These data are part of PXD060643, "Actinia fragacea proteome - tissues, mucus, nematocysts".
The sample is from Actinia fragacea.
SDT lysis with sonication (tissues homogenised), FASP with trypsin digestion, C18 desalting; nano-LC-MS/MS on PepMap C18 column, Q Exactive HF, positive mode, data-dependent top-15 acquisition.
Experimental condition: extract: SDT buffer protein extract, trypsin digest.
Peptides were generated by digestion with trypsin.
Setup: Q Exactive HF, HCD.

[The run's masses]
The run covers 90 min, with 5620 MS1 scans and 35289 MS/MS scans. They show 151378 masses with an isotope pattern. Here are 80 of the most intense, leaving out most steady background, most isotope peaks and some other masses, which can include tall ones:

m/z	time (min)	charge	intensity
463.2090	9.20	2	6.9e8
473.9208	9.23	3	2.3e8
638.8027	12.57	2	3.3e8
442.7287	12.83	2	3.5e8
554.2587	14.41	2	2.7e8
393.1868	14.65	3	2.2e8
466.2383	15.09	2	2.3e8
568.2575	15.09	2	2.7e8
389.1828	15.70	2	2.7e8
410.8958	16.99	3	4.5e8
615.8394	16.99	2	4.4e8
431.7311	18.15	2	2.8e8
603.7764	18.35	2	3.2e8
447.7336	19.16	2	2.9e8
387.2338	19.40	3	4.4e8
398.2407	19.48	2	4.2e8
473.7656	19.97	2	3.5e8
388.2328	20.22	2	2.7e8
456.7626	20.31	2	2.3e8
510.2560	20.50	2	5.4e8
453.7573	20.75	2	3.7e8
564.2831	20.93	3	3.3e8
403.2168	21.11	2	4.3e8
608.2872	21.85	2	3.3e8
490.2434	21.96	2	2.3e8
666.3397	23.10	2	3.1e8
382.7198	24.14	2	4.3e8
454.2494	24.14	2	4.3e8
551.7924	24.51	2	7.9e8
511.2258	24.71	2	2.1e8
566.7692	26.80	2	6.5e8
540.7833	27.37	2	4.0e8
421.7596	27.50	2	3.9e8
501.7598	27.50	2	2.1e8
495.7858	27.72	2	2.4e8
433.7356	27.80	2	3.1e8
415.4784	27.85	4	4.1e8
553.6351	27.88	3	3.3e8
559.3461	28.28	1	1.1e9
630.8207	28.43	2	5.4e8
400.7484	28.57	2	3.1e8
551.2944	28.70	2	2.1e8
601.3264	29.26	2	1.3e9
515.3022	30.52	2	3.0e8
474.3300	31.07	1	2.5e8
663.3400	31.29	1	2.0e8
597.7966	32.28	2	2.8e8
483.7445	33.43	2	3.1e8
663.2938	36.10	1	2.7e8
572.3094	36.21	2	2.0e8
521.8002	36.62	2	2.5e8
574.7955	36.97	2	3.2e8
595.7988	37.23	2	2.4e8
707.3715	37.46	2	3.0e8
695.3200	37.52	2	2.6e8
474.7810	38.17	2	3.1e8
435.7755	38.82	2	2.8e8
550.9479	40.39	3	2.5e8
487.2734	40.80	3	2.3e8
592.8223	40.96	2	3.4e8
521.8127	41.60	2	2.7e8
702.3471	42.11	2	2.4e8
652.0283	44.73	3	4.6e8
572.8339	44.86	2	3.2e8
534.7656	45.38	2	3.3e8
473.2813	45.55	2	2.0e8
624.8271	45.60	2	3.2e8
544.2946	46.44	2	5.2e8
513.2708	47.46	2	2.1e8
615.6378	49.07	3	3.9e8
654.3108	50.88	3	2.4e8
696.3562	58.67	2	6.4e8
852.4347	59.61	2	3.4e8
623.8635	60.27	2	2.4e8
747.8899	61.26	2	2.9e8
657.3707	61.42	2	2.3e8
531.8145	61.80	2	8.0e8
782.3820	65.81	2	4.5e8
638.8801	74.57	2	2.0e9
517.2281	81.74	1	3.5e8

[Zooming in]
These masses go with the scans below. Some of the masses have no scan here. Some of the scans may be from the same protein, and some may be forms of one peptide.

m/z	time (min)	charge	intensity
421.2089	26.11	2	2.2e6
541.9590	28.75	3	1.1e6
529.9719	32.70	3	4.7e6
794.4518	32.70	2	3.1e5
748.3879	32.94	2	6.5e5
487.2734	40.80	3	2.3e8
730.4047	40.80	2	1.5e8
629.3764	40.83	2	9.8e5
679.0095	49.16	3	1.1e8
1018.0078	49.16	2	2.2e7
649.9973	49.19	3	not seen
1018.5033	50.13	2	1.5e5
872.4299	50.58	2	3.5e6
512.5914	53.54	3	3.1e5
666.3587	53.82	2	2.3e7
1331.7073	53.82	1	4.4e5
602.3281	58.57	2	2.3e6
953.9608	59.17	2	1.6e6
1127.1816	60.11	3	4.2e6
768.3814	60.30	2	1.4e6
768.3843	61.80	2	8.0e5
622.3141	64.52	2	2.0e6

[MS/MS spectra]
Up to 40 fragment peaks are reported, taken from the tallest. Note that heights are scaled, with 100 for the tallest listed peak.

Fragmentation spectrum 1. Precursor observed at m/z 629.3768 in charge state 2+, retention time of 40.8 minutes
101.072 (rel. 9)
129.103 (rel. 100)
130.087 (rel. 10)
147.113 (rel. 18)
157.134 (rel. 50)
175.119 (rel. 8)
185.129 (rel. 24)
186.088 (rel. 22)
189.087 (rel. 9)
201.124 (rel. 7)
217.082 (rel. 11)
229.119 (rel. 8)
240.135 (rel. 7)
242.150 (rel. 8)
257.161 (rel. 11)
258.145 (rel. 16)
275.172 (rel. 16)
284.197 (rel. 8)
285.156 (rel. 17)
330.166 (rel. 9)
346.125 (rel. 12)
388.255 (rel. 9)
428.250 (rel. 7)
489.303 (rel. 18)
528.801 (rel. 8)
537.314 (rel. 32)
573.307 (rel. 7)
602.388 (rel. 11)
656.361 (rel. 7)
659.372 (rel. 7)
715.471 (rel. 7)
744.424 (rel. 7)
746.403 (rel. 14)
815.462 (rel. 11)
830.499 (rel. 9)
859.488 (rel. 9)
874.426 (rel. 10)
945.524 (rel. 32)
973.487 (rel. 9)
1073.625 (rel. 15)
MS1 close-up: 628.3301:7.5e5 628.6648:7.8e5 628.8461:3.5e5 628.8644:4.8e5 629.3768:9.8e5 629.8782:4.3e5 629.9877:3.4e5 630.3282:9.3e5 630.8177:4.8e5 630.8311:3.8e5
Peak assignments: y1 at 147.113; y2 at 275.172; y3 at 388.255; y4 at 489.303; y5 at 602.388; y6 at 715.471; y7 at 830.499; y8 at 945.524; y9 at 1073.625; y9^2 at 537.314; b2 at 185.129; b4 at 428.250; b6 at 656.361; y1-H2O at 129.103; y1-NH3 at 130.087; y2-H2O at 257.161; y2-NH3 at 258.145; y9-NH3^2 at 528.801; a2 at 157.134; int(DI-CO) at 201.124; int(DI) at 229.119; int(LQ) at 242.150; imm. Q at 101.072
Suggested sequence: ALKDDIITLQK
Match confidence: confident, 99%
Protein: Major antigen-like (LOC116302485, A0A6P8ILG1, Actinia tenebrosa)

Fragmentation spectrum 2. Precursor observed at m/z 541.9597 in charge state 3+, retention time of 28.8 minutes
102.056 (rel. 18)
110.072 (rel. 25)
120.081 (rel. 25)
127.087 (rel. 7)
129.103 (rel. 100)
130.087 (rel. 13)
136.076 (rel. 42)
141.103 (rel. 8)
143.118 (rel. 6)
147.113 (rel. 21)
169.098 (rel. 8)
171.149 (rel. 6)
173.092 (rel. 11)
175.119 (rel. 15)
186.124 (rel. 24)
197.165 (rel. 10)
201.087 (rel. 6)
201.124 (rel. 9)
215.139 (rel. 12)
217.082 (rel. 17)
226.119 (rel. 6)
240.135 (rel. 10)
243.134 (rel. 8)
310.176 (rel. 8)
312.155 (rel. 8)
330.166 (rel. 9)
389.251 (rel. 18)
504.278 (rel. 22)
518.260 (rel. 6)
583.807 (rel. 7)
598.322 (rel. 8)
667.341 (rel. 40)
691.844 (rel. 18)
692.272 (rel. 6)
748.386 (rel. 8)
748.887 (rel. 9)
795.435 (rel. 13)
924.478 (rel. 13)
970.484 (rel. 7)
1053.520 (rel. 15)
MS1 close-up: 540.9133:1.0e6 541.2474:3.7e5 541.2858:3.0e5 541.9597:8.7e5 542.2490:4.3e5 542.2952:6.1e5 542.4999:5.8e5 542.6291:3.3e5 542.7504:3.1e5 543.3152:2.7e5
Peak assignments: y1 at 175.119; y3 at 389.251; y4 at 504.278; y5 at 667.341; y6 at 795.435; y7 at 924.478; y8 at 1053.520; y9^2 at 583.807; y11^2 at 691.844; y12^2 at 748.386; y3-H2O^2 at 186.124; y8-H2O^2 at 518.260; int(LSE-H2O) at 312.155; int(LSE) at 330.166; imm. E at 102.056; imm. Y at 136.076; y12^2 iso1 at 748.887
Suggested sequence: KLSEIEEKYDLTR
Match confidence: confident, 99%
Protein: Major antigen-like (LOC116302485, A0A6P8ILG1, Actinia tenebrosa)

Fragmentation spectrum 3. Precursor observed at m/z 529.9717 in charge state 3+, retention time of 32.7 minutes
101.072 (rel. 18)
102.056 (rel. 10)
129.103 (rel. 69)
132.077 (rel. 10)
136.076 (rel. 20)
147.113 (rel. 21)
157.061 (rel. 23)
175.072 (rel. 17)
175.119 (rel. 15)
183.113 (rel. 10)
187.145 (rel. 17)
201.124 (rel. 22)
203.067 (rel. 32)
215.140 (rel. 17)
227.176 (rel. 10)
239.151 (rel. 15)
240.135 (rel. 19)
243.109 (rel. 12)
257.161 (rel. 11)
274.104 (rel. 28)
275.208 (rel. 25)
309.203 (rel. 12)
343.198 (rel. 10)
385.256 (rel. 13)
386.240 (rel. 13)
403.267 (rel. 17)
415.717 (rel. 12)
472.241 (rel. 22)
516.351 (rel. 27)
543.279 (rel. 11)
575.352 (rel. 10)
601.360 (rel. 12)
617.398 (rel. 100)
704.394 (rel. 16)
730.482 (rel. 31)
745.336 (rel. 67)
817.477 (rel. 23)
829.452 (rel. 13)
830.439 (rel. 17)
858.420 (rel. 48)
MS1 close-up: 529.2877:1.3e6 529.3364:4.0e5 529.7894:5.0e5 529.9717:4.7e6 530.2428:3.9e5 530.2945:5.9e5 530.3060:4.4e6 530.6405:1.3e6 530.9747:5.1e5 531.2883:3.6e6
Peak assignments: y1 at 147.113; y2 at 275.208; y3 at 403.267; y4 at 516.351; y5 at 617.398; y5^2 at 309.203; y6 at 730.482; y10^2 at 601.360; b2 at 203.067; b3 at 274.104; b7 at 745.336; b8 at 858.420; y1-H2O at 129.103; y3-H2O at 385.256; y3-NH3 at 386.240; a2 at 175.072; int(IT-CO) at 187.145; int(IT) at 215.140; int(II) at 227.176; int(QK) at 257.161; int(TLQ) at 343.198; int(LKDD) at 472.241; imm. Q at 101.072
Suggested sequence: SDALKDDIITLQKK
Match confidence: confident, 99%
Protein: Major antigen-like (LOC116302485, A0A6P8ILG1, Actinia tenebrosa)

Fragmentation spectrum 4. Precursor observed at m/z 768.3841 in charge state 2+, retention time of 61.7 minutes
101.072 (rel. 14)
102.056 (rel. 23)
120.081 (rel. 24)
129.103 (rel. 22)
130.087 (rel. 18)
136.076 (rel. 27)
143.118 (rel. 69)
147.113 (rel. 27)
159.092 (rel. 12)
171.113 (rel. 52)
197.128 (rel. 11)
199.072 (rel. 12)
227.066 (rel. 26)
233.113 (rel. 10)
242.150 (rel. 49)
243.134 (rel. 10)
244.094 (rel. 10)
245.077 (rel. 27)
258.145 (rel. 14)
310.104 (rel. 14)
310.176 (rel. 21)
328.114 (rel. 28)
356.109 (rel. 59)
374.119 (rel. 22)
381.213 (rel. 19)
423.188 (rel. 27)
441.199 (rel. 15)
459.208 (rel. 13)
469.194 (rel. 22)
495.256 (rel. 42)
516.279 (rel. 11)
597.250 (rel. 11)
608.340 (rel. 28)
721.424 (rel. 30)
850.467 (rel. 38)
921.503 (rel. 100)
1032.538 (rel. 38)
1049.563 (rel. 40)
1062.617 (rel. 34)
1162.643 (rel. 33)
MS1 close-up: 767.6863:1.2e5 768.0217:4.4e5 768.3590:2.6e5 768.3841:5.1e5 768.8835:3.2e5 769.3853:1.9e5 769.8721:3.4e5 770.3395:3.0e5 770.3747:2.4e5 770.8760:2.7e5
Peak assignments: y1 at 147.113; y2 at 310.176; y3 at 381.213; y4 at 495.256; y5 at 608.340; y6 at 721.424; y7 at 850.467; y8 at 921.503; y9 at 1049.563; y10 at 1162.643; b2 at 245.077; b3 at 374.119; y1-H2O at 129.103; y1-NH3 at 130.087; y9-NH3 at 1032.538; y9-H2O^2 at 516.279; b2-H2O at 227.066; b3-H2O at 356.109; b4-H2O at 469.194; b5-H2O at 597.250; a1 at 102.056; int(LQ) at 242.150; int(EL) at 243.134; imm. Q at 101.072; imm. Y at 136.076
Suggested sequence: EN(+0.98)ELQAELLNAYK
Match confidence: confident, 98%
Protein: Major antigen-like (LOC116302485, A0A6P8ILG1, Actinia tenebrosa)

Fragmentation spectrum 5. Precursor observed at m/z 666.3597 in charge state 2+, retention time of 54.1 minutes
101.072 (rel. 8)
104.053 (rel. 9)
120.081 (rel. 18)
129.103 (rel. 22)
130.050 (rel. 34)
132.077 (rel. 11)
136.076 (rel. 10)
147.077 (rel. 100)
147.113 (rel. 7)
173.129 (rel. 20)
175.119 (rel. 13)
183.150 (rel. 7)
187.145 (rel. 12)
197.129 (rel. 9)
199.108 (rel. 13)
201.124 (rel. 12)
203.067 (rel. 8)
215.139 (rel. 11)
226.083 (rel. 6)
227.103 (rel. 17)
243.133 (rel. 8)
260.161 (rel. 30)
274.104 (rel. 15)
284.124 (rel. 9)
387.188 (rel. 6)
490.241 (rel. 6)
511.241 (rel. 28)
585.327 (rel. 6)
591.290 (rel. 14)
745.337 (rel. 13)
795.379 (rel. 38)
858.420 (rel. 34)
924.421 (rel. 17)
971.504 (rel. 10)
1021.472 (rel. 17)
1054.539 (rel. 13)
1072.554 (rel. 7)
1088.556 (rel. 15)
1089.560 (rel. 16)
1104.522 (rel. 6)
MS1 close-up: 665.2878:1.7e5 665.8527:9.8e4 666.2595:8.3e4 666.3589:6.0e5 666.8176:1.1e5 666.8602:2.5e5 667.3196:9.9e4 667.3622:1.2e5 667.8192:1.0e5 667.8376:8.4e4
Against scan 3, the neutral mass is about 256.19 Da lighter. Shared peaks include scan 3's b2, b3, b7 and b8. Shifted by that mass: that scan's y3 to 147.077 (y1 here), y4 to 260.161 (y2 here).
Peak assignments: y1 at 147.077; y2 at 260.161; b2 at 203.067; b3 at 274.104; b4 at 387.188; b7 at 745.337; b8 at 858.420; b9 at 971.504; b10 at 1072.554; y1-NH3 at 130.050; y2-NH3 at 243.133; b10-H2O at 1054.539; int(IT-CO) at 187.145; int(IT-H2O) at 197.129; int(IT) at 215.139; imm. Q at 101.072
Suggested sequence: SDALKDDIITLQ
Match confidence: confident, 99%
Protein: Major antigen-like (LOC116302485, A0A6P8ILG1, Actinia tenebrosa)

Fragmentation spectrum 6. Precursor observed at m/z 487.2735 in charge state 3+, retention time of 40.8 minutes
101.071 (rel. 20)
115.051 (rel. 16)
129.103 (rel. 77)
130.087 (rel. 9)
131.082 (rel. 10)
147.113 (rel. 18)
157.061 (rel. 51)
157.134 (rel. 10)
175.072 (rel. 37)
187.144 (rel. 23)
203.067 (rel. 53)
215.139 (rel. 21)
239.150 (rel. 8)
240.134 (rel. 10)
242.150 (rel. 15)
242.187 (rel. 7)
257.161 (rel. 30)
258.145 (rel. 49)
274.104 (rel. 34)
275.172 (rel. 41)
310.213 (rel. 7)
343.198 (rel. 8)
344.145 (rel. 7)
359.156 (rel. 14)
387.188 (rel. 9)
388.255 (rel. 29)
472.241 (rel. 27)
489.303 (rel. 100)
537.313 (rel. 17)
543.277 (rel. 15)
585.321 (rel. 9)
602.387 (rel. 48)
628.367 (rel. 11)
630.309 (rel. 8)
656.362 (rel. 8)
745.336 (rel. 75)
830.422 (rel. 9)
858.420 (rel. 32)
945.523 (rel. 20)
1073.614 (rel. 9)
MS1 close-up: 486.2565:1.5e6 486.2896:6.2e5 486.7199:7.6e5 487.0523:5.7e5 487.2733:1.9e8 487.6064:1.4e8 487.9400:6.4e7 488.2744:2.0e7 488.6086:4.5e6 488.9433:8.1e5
Against scan 5, this peptide measures about 128.09 Da heavier. Recurring here: that scan's b2, b3, b4, b7 and b8. Shifted by that mass: scan 5's y1 to 275.172 (y2 here), y2 to 388.255 (y3 here).
Peak assignments: y1 at 147.113; y2 at 275.172; y3 at 388.255; y4 at 489.303; y5 at 602.387; y8 at 945.523; y9 at 1073.614; y9^2 at 537.313; b2 at 203.067; b3 at 274.104; b4 at 387.188; b5^2 at 258.145; b6 at 630.309; b7 at 745.336; b8 at 858.420; y1-H2O at 129.103; y1-NH3 at 130.087; y2-H2O at 257.161; a2 at 175.072; a8 at 830.422; int(IT-CO) at 187.144; int(IT) at 215.139; int(LQ) at 242.150; int(LK) at 242.187; int(TLQ) at 343.198; int(DDI) at 344.145; int(KDD) at 359.156; int(LKDD) at 472.241; imm. Q at 101.071
Suggested sequence: SDALKDDIITLQK
Match confidence: confident, 99%
Protein: Major antigen-like (LOC116302485, A0A6P8ILG1, Actinia tenebrosa)

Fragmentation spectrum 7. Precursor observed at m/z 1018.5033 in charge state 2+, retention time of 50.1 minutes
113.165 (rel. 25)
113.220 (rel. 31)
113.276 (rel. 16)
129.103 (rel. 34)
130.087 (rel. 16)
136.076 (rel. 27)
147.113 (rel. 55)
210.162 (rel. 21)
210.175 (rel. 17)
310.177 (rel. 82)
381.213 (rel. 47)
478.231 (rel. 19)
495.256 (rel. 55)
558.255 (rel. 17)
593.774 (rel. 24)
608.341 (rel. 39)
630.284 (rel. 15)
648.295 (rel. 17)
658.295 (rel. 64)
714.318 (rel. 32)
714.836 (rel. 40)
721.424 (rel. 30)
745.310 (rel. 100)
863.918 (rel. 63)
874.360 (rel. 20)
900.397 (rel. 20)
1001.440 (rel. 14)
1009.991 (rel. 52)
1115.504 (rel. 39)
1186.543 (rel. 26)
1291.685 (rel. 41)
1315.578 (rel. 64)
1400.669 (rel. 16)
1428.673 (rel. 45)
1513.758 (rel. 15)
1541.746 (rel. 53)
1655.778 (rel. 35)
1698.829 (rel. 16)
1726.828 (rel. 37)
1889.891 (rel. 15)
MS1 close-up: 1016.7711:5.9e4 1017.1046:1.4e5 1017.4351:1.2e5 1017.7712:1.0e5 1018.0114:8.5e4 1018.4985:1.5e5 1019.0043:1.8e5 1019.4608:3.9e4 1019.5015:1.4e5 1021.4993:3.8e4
Compared with scan 4, this peptide measures about 500.24 Da heavier. Shared peaks include scan 4's y1, y2, y3, y4, y5 and y6. Moved by the same mass: that scan's b2 to 745.310 (b6 here), b3 to 874.360 (b7 here).
Peak assignments: y1 at 147.113; y2 at 310.177; y3 at 381.213; y4 at 495.256; y5 at 608.341; y6 at 721.424; y11 at 1291.685; b5 at 630.284; b6 at 745.310; b7 at 874.360; b9 at 1115.504; b9^2 at 558.255; b10 at 1186.543; b10^2 at 593.774; b11 at 1315.578; b11^2 at 658.295; b12 at 1428.673; b12^2 at 714.836; b13 at 1541.746; b14 at 1655.778; b15 at 1726.828; b15^2 at 863.918; b16 at 1889.891; y1-H2O at 129.103; y1-NH3 at 130.087; y4-NH3 at 478.231; a12 at 1400.669; a13 at 1513.758; a15 at 1698.829; p-NH3^2 at 1009.991; imm. Y at 136.076
Suggested sequence: SQEREN(+0.98)ELQAELLNAYK
Match confidence: confident, 98%
Protein: Major antigen-like (LOC116302485, A0A6P8ILG1, Actinia tenebrosa)

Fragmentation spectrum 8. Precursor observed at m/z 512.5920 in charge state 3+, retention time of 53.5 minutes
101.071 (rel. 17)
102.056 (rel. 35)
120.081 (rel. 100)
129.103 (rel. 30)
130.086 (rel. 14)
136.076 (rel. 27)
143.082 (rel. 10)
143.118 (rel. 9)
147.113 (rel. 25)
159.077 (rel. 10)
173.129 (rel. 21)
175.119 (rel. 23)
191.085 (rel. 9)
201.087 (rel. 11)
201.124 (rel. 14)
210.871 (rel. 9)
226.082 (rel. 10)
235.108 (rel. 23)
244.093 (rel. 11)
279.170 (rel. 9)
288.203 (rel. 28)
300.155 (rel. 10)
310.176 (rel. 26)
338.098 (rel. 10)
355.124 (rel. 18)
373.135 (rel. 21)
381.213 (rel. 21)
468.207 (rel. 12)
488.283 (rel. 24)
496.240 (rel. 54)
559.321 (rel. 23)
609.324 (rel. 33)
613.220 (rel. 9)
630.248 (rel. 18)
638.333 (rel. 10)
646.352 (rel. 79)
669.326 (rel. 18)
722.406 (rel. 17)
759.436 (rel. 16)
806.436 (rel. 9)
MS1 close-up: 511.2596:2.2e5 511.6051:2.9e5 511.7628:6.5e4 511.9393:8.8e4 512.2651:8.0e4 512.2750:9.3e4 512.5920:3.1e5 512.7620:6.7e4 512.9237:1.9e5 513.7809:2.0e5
Same neutral mass as scan 4, at another charge, but 8 min earlier. A modification may sit on another residue here, which would move the fragments between the two sites. Recurring here: that scan's y1, y2 and y3.
Peak assignments: y1 at 147.113; y2 at 310.176; y3 at 381.213; y4 at 496.240; y5 at 609.324; y6 at 722.406; b2 at 244.093; b3 at 373.135; y1-H2O at 129.103; y1-NH3 at 130.086; b2-H2O at 226.082; b3-H2O at 355.124; b4-H2O at 468.207; a1 at 102.056; int(LN(+0.98)A) at 300.155; imm. Q at 101.071; imm. Y at 136.076
Suggested sequence: ENELQAELLN(+0.98)AYK
Match confidence: confident, 99%
Protein: Major antigen-like (LOC116302485, A0A6P8ILG1, Actinia tenebrosa)

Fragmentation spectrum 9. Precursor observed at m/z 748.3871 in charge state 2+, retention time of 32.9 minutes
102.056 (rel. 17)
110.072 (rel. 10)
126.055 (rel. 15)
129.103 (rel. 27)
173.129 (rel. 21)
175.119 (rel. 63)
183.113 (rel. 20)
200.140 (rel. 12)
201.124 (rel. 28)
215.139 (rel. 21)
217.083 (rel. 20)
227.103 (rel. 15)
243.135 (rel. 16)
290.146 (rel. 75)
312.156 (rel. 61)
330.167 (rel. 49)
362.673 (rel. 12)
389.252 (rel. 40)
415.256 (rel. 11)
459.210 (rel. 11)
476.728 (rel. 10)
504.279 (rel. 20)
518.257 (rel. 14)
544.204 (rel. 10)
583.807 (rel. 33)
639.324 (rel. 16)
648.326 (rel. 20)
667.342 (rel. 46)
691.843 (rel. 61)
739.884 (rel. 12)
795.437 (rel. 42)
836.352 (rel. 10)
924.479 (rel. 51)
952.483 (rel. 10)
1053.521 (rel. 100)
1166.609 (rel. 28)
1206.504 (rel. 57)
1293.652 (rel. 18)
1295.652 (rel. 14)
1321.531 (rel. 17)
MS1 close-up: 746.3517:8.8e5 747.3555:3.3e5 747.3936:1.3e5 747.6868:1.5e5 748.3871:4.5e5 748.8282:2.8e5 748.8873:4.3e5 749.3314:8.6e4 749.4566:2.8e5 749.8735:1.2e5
Compared with scan 2, the neutral mass is about 128.10 Da lighter. Shared peaks include scan 2's y3, y4, y5, y6, y7, y8, y9^2 and y11^2.
Peak assignments: y1 at 175.119; y3 at 389.252; y4 at 504.279; y5 at 667.342; y6 at 795.437; y7 at 924.479; y8 at 1053.521; y9 at 1166.609; y9^2 at 583.807; y10 at 1295.652; y10^2 at 648.326; y11^2 at 691.843; b2 at 201.124; b3 at 330.167; y8-H2O^2 at 518.257; y10-H2O^2 at 639.324; b2-H2O at 183.113; b3-H2O at 312.156; a2 at 173.129; int(LT) at 215.139; int(SE) at 217.083; int(EI) at 243.135; int(SEIE) at 459.210; imm. E at 102.056
Suggested sequence: LSEIEEKYDLTR
Match confidence: confident, 99%
Protein: Major antigen-like (LOC116302485, A0A6P8ILG1, Actinia tenebrosa)

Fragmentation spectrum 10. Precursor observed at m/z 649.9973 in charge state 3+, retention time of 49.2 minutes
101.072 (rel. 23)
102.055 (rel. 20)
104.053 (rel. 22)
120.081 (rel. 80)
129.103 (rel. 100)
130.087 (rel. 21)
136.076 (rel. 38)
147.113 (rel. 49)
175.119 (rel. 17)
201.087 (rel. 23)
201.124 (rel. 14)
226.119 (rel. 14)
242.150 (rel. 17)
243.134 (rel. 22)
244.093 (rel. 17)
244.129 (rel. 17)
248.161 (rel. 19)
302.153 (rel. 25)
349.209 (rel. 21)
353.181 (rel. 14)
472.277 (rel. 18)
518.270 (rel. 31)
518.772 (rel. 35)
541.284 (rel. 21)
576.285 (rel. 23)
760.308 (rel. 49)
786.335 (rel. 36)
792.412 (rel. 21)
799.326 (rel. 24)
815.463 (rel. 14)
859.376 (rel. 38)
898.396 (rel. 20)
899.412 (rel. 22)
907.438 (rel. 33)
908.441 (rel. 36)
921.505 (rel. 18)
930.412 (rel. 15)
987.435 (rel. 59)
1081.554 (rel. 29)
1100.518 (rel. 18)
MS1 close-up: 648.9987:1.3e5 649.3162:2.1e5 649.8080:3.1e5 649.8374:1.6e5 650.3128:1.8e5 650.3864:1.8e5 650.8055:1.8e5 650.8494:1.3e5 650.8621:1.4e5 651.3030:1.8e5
Relative to scan 4, the neutral mass is about 412.22 Da heavier. The peaks in common include that scan's y1 and y8. Shifted by that mass: scan 4's b3 to 786.335 (b6 here).
Peak assignments: y1 at 147.113; y8 at 921.505; b6 at 786.335; b7 at 899.412; y1-H2O at 129.103; y1-NH3 at 130.087; a1 at 101.072; imm. E at 102.055; imm. Y at 136.076
Suggested sequence: QERENELQAELLNAYK
Match confidence: leaning, 75%
Protein: Major antigen-like (LOC116302485, A0A6P8ILG1, Actinia tenebrosa), if the peptide is right

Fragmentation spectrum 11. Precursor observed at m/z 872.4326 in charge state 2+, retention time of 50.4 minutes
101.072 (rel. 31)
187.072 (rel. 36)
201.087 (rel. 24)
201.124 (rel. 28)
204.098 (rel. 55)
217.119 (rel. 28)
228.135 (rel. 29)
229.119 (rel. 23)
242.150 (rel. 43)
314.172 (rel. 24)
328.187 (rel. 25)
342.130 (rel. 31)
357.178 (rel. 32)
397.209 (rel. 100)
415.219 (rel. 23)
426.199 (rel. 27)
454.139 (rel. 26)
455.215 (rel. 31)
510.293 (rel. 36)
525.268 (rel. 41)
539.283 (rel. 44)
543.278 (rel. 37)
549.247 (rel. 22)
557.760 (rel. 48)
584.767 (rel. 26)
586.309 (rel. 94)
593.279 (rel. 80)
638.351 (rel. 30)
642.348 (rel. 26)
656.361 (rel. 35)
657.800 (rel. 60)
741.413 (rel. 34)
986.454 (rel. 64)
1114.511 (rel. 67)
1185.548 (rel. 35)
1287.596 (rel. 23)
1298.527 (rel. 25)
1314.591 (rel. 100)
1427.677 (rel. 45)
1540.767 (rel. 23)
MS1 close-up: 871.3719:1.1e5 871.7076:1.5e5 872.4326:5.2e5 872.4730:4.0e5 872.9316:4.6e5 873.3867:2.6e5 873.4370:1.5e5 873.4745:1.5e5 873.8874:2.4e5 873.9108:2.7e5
Peak assignments: y2 at 204.098; b8 at 986.454; b9 at 1114.511; b9^2 at 557.760; b10 at 1185.548; b10^2 at 593.279; b11 at 1314.591; b11^2 at 657.800; b12 at 1427.677; b13 at 1540.767; y2-NH3 at 187.072; b9-NH3^2 at 549.247; b10-NH3^2 at 584.767; int(AE) at 201.087; int(LN) at 228.135; int(LQ) at 242.150; int(AEL) at 314.172; int(NEL) at 357.178; imm. Q at 101.072
Suggested sequence: SQERENELQAELLNA
Match confidence: fairly confident, 90%
Protein: Major antigen-like (LOC116302485, A0A6P8ILG1, Actinia tenebrosa)

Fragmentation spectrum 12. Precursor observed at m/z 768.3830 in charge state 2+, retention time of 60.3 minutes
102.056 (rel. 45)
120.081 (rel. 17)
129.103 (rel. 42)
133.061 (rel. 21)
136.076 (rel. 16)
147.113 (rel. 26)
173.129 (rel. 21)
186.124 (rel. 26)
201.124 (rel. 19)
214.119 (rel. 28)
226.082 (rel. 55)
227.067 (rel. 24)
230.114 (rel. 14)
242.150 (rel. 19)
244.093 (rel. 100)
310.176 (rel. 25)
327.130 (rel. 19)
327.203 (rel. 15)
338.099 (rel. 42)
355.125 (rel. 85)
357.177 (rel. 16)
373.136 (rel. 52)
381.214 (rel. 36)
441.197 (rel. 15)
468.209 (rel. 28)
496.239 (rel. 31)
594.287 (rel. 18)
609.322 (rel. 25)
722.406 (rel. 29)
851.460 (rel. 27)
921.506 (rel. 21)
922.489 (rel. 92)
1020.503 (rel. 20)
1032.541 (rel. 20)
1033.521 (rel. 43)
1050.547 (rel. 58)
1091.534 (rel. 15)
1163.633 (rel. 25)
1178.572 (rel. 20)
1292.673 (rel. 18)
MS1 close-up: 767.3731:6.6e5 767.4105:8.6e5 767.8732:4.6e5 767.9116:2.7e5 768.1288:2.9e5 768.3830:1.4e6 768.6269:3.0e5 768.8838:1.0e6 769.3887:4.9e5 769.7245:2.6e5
The same precursor as scan 4. A modification may sit on another residue here, which would move the fragments between the two sites. The peaks in common include that scan's y1, y2 and y3.
Peak assignments: y1 at 147.113; y2 at 310.176; y3 at 381.214; y4 at 496.239; y5 at 609.322; y6 at 722.406; y7 at 851.460; y8 at 922.489; y9 at 1050.547; y10 at 1163.633; y11 at 1292.673; b2 at 244.093; b3 at 373.136; y1-H2O at 129.103; y9-H2O at 1032.541; y9-NH3 at 1033.521; b2-H2O at 226.082; b2-NH3 at 227.067; b3-H2O at 355.125; b4-H2O at 468.209; a1 at 102.056; int(LQ) at 242.150; int(NEL) at 357.177; imm. Y at 136.076
Suggested sequence: ENELQAELLN(+0.98)AYK
Match confidence: confident, 99%
Protein: Major antigen-like (LOC116302485, A0A6P8ILG1, Actinia tenebrosa)

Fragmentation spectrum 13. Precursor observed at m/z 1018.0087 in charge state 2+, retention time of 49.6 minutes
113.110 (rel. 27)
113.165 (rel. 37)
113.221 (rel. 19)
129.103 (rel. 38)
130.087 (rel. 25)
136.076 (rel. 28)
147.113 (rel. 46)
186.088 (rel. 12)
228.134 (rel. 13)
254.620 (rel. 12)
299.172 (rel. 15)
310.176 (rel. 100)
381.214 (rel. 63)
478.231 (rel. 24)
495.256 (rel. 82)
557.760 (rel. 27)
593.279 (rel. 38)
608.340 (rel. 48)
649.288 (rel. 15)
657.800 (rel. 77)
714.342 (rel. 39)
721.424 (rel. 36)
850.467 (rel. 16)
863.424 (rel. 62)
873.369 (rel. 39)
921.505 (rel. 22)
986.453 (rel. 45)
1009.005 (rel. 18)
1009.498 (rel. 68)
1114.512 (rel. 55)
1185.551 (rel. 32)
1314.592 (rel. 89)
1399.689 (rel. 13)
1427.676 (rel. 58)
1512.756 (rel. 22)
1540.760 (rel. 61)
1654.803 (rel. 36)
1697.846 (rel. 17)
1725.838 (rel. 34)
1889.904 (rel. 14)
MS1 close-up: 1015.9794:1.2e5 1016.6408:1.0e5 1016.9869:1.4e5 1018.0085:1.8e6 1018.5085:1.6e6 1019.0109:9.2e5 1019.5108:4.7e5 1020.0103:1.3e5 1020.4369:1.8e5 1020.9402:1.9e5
Against scan 7, the neutral mass is about 0.99 Da lighter. Recurring here: scan 7's y1, y2, y3, y4, y5 and y6. Shifted by that mass, divided by the ion's charge: scan 7's b7 to 873.369, b9 to 1114.512, b9^2 to 557.760, b10 to 1185.551, b10^2 to 593.279.
Peak assignments: y1 at 147.113; y2 at 310.176; y3 at 381.214; y4 at 495.256; y5 at 608.340; y6 at 721.424; y7 at 850.467; y8 at 921.505; b7 at 873.369; b8 at 986.453; b9 at 1114.512; b9^2 at 557.760; b10 at 1185.551; b10^2 at 593.279; b11 at 1314.592; b11^2 at 657.800; b12 at 1427.676; b12^2 at 714.342; b13 at 1540.760; b14 at 1654.803; b15 at 1725.838; b15^2 at 863.424; y1-H2O at 129.103; y1-NH3 at 130.087; y4-NH3 at 478.231; b11-NH3^2 at 649.288; a12 at 1399.689; a13 at 1512.756; a15 at 1697.846; p-H2O^2 at 1009.005; p-NH3^2 at 1009.498; int(NA) at 186.088; int(LN) at 228.134; int(LNA) at 299.172; imm. Y at 136.076
Suggested sequence: SQERENELQAELLNAYK
Match confidence: confident, 99%
Protein: Major antigen-like (LOC116302485, A0A6P8ILG1, Actinia tenebrosa)

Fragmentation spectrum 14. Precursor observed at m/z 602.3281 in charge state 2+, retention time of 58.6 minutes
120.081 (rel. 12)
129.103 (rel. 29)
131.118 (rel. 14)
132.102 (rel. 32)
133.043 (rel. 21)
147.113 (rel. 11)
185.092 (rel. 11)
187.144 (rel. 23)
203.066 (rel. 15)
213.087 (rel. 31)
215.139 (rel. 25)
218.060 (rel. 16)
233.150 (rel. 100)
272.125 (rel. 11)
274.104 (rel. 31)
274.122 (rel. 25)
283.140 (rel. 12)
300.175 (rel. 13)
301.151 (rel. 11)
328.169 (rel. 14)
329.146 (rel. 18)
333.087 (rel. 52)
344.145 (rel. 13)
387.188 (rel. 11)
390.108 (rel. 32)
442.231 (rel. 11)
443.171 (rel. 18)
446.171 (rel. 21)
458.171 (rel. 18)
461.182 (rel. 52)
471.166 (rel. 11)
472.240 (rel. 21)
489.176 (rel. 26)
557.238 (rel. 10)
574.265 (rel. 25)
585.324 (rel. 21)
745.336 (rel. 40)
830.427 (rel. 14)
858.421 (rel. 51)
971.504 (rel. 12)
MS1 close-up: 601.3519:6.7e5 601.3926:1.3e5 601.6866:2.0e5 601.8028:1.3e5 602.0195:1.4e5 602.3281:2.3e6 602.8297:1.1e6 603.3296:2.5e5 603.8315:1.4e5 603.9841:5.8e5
Relative to scan 5, the neutral mass is about 128.06 Da lighter. Recurring here: that scan's b2, b3, b4, b7, b8 and b9. Moved by the same mass: that scan's y2 to 132.102 (y1 here).
Peak assignments: y1 at 132.102; y2 at 233.150; b2 at 203.066; b3 at 274.104; b4 at 387.188; b7 at 745.336; b8 at 858.421; b9 at 971.504; y2-H2O at 215.139; a8 at 830.427; int(DDI) at 344.145; int(LKDD) at 472.240
Suggested sequence: SDALKDDIITL
Match confidence: confident, 99%
Protein: Major antigen-like (LOC116302485, A0A6P8ILG1, Actinia tenebrosa)

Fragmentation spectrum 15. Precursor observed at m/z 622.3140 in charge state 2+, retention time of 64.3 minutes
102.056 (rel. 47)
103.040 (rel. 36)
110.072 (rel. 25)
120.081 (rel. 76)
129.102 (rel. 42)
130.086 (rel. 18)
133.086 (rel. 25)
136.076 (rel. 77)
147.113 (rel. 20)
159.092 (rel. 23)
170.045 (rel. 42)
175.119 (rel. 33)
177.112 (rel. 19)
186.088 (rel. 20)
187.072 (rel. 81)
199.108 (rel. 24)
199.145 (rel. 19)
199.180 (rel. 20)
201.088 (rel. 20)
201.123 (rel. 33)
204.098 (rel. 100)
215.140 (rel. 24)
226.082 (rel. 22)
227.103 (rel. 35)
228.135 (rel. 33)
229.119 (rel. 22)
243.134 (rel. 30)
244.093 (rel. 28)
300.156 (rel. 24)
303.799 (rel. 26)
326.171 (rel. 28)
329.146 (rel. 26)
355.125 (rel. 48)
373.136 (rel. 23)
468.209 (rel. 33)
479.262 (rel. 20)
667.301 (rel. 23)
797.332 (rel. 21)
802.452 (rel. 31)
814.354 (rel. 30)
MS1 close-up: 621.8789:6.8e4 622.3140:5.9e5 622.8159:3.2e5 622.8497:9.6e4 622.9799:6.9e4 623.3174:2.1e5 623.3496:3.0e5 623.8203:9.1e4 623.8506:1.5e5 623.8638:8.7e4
Against scan 12, the neutral mass is about 292.14 Da lighter. Shared peaks include that scan's b2 and b3. Shifted by that mass: that scan's y4 to 204.098 (y2 here).
Peak assignments: y2 at 204.098; b2 at 244.093; b3 at 373.136; b7 at 814.354; y2-H2O at 186.088; y2-NH3 at 187.072; y3-NH3 at 300.156; b2-H2O at 226.082; b3-H2O at 355.125; b4-H2O at 468.209; b6-H2O at 667.301; b7-NH3 at 797.332; a1 at 102.056; int(QAE) at 329.146
Suggested sequence: ENELQAELLNA
Match confidence: leaning, 80%
Protein: Major antigen-like (LOC116302485, A0A6P8ILG1, Actinia tenebrosa), if the peptide is right

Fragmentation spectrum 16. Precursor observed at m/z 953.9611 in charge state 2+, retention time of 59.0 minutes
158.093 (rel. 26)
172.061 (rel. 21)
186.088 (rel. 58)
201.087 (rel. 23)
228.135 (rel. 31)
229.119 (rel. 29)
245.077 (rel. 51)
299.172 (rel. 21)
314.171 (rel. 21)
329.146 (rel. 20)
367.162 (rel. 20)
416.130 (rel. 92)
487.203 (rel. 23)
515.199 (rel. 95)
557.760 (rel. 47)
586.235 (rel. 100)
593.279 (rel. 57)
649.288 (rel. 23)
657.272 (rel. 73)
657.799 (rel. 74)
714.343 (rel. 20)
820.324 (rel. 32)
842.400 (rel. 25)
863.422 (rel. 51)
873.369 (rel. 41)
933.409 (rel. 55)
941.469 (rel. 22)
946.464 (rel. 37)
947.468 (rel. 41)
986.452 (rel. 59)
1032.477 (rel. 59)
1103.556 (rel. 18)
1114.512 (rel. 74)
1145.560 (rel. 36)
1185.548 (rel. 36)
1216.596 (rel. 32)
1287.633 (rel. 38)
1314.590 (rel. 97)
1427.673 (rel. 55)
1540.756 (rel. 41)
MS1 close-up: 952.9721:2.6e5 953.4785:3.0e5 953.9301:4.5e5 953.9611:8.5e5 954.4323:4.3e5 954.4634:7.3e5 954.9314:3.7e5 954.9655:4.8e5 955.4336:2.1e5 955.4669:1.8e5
Compared with scan 13, the neutral mass is about 128.10 Da lighter. Recurring here: scan 13's b10, b10^2, b11, b11^2, b12, b12^2, b13 and b15^2. Moved by the same mass: scan 13's y4 to 367.162 (y3 here).
Peak assignments: y3 at 367.162; b7 at 873.369; b8 at 986.452; b9 at 1114.512; b9^2 at 557.760; b10 at 1185.548; b10^2 at 593.279; b11 at 1314.590; b11^2 at 657.799; b12 at 1427.673; b12^2 at 714.343; b13 at 1540.756; b15^2 at 863.422; b11-NH3^2 at 649.288; int(LNA) at 299.172; int(AEL) at 314.171; int(QAE) at 329.146
Suggested sequence: SQERENELQAELLNAY
Match confidence: confident, 99%
Protein: Major antigen-like (LOC116302485, A0A6P8ILG1, Actinia tenebrosa)

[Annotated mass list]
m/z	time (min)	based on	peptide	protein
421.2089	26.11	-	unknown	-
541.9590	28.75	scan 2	KLSEIEEKYDLTR	Major antigen-like (A0A6P8ILG1)
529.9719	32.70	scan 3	SDALKDDIITLQKK	Major antigen-like (A0A6P8ILG1)
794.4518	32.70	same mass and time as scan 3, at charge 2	SDALKDDIITLQKK	Major antigen-like (A0A6P8ILG1)
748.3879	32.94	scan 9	LSEIEEKYDLTR	Major antigen-like (A0A6P8ILG1)
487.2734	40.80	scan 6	SDALKDDIITLQK	Major antigen-like (A0A6P8ILG1)
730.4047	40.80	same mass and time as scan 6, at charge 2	SDALKDDIITLQK	Major antigen-like (A0A6P8ILG1)
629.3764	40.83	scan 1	ALKDDIITLQK	Major antigen-like (A0A6P8ILG1)
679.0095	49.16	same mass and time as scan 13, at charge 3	SQERENELQAELLNAYK	Major antigen-like (A0A6P8ILG1)
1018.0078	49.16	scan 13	SQERENELQAELLNAYK	Major antigen-like (A0A6P8ILG1)
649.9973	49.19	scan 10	QERENELQAELLNAYK (uncertain)	Major antigen-like (A0A6P8ILG1), if the peptide is right
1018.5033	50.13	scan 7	SQEREN(+0.98)ELQAELLNAYK	Major antigen-like (A0A6P8ILG1)
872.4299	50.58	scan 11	SQERENELQAELLNA	Major antigen-like (A0A6P8ILG1)
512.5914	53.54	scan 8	ENELQAELLN(+0.98)AYK	Major antigen-like (A0A6P8ILG1)
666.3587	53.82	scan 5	SDALKDDIITLQ	Major antigen-like (A0A6P8ILG1)
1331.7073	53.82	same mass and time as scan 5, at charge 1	SDALKDDIITLQ	Major antigen-like (A0A6P8ILG1)
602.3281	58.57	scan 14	SDALKDDIITL	Major antigen-like (A0A6P8ILG1)
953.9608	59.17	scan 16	SQERENELQAELLNAY	Major antigen-like (A0A6P8ILG1)
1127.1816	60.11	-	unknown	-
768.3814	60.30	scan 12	ENELQAELLN(+0.98)AYK	Major antigen-like (A0A6P8ILG1)
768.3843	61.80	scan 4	EN(+0.98)ELQAELLNAYK	Major antigen-like (A0A6P8ILG1)
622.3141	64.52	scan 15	ENELQAELLNA (uncertain)	Major antigen-like (A0A6P8ILG1), if the peptide is right

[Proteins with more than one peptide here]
- Scans 1, 2, 3, 4, 5, 6, 7, 8, 9, 11, 12, 13, 14 and 16: 11 peptides of Major antigen-like (LOC116302485, A0A6P8ILG1, Actinia tenebrosa). These scans cover residues 2551-2567 and 2597-2622 of its 2835 residues. Scans 10 and 15 may belong here too.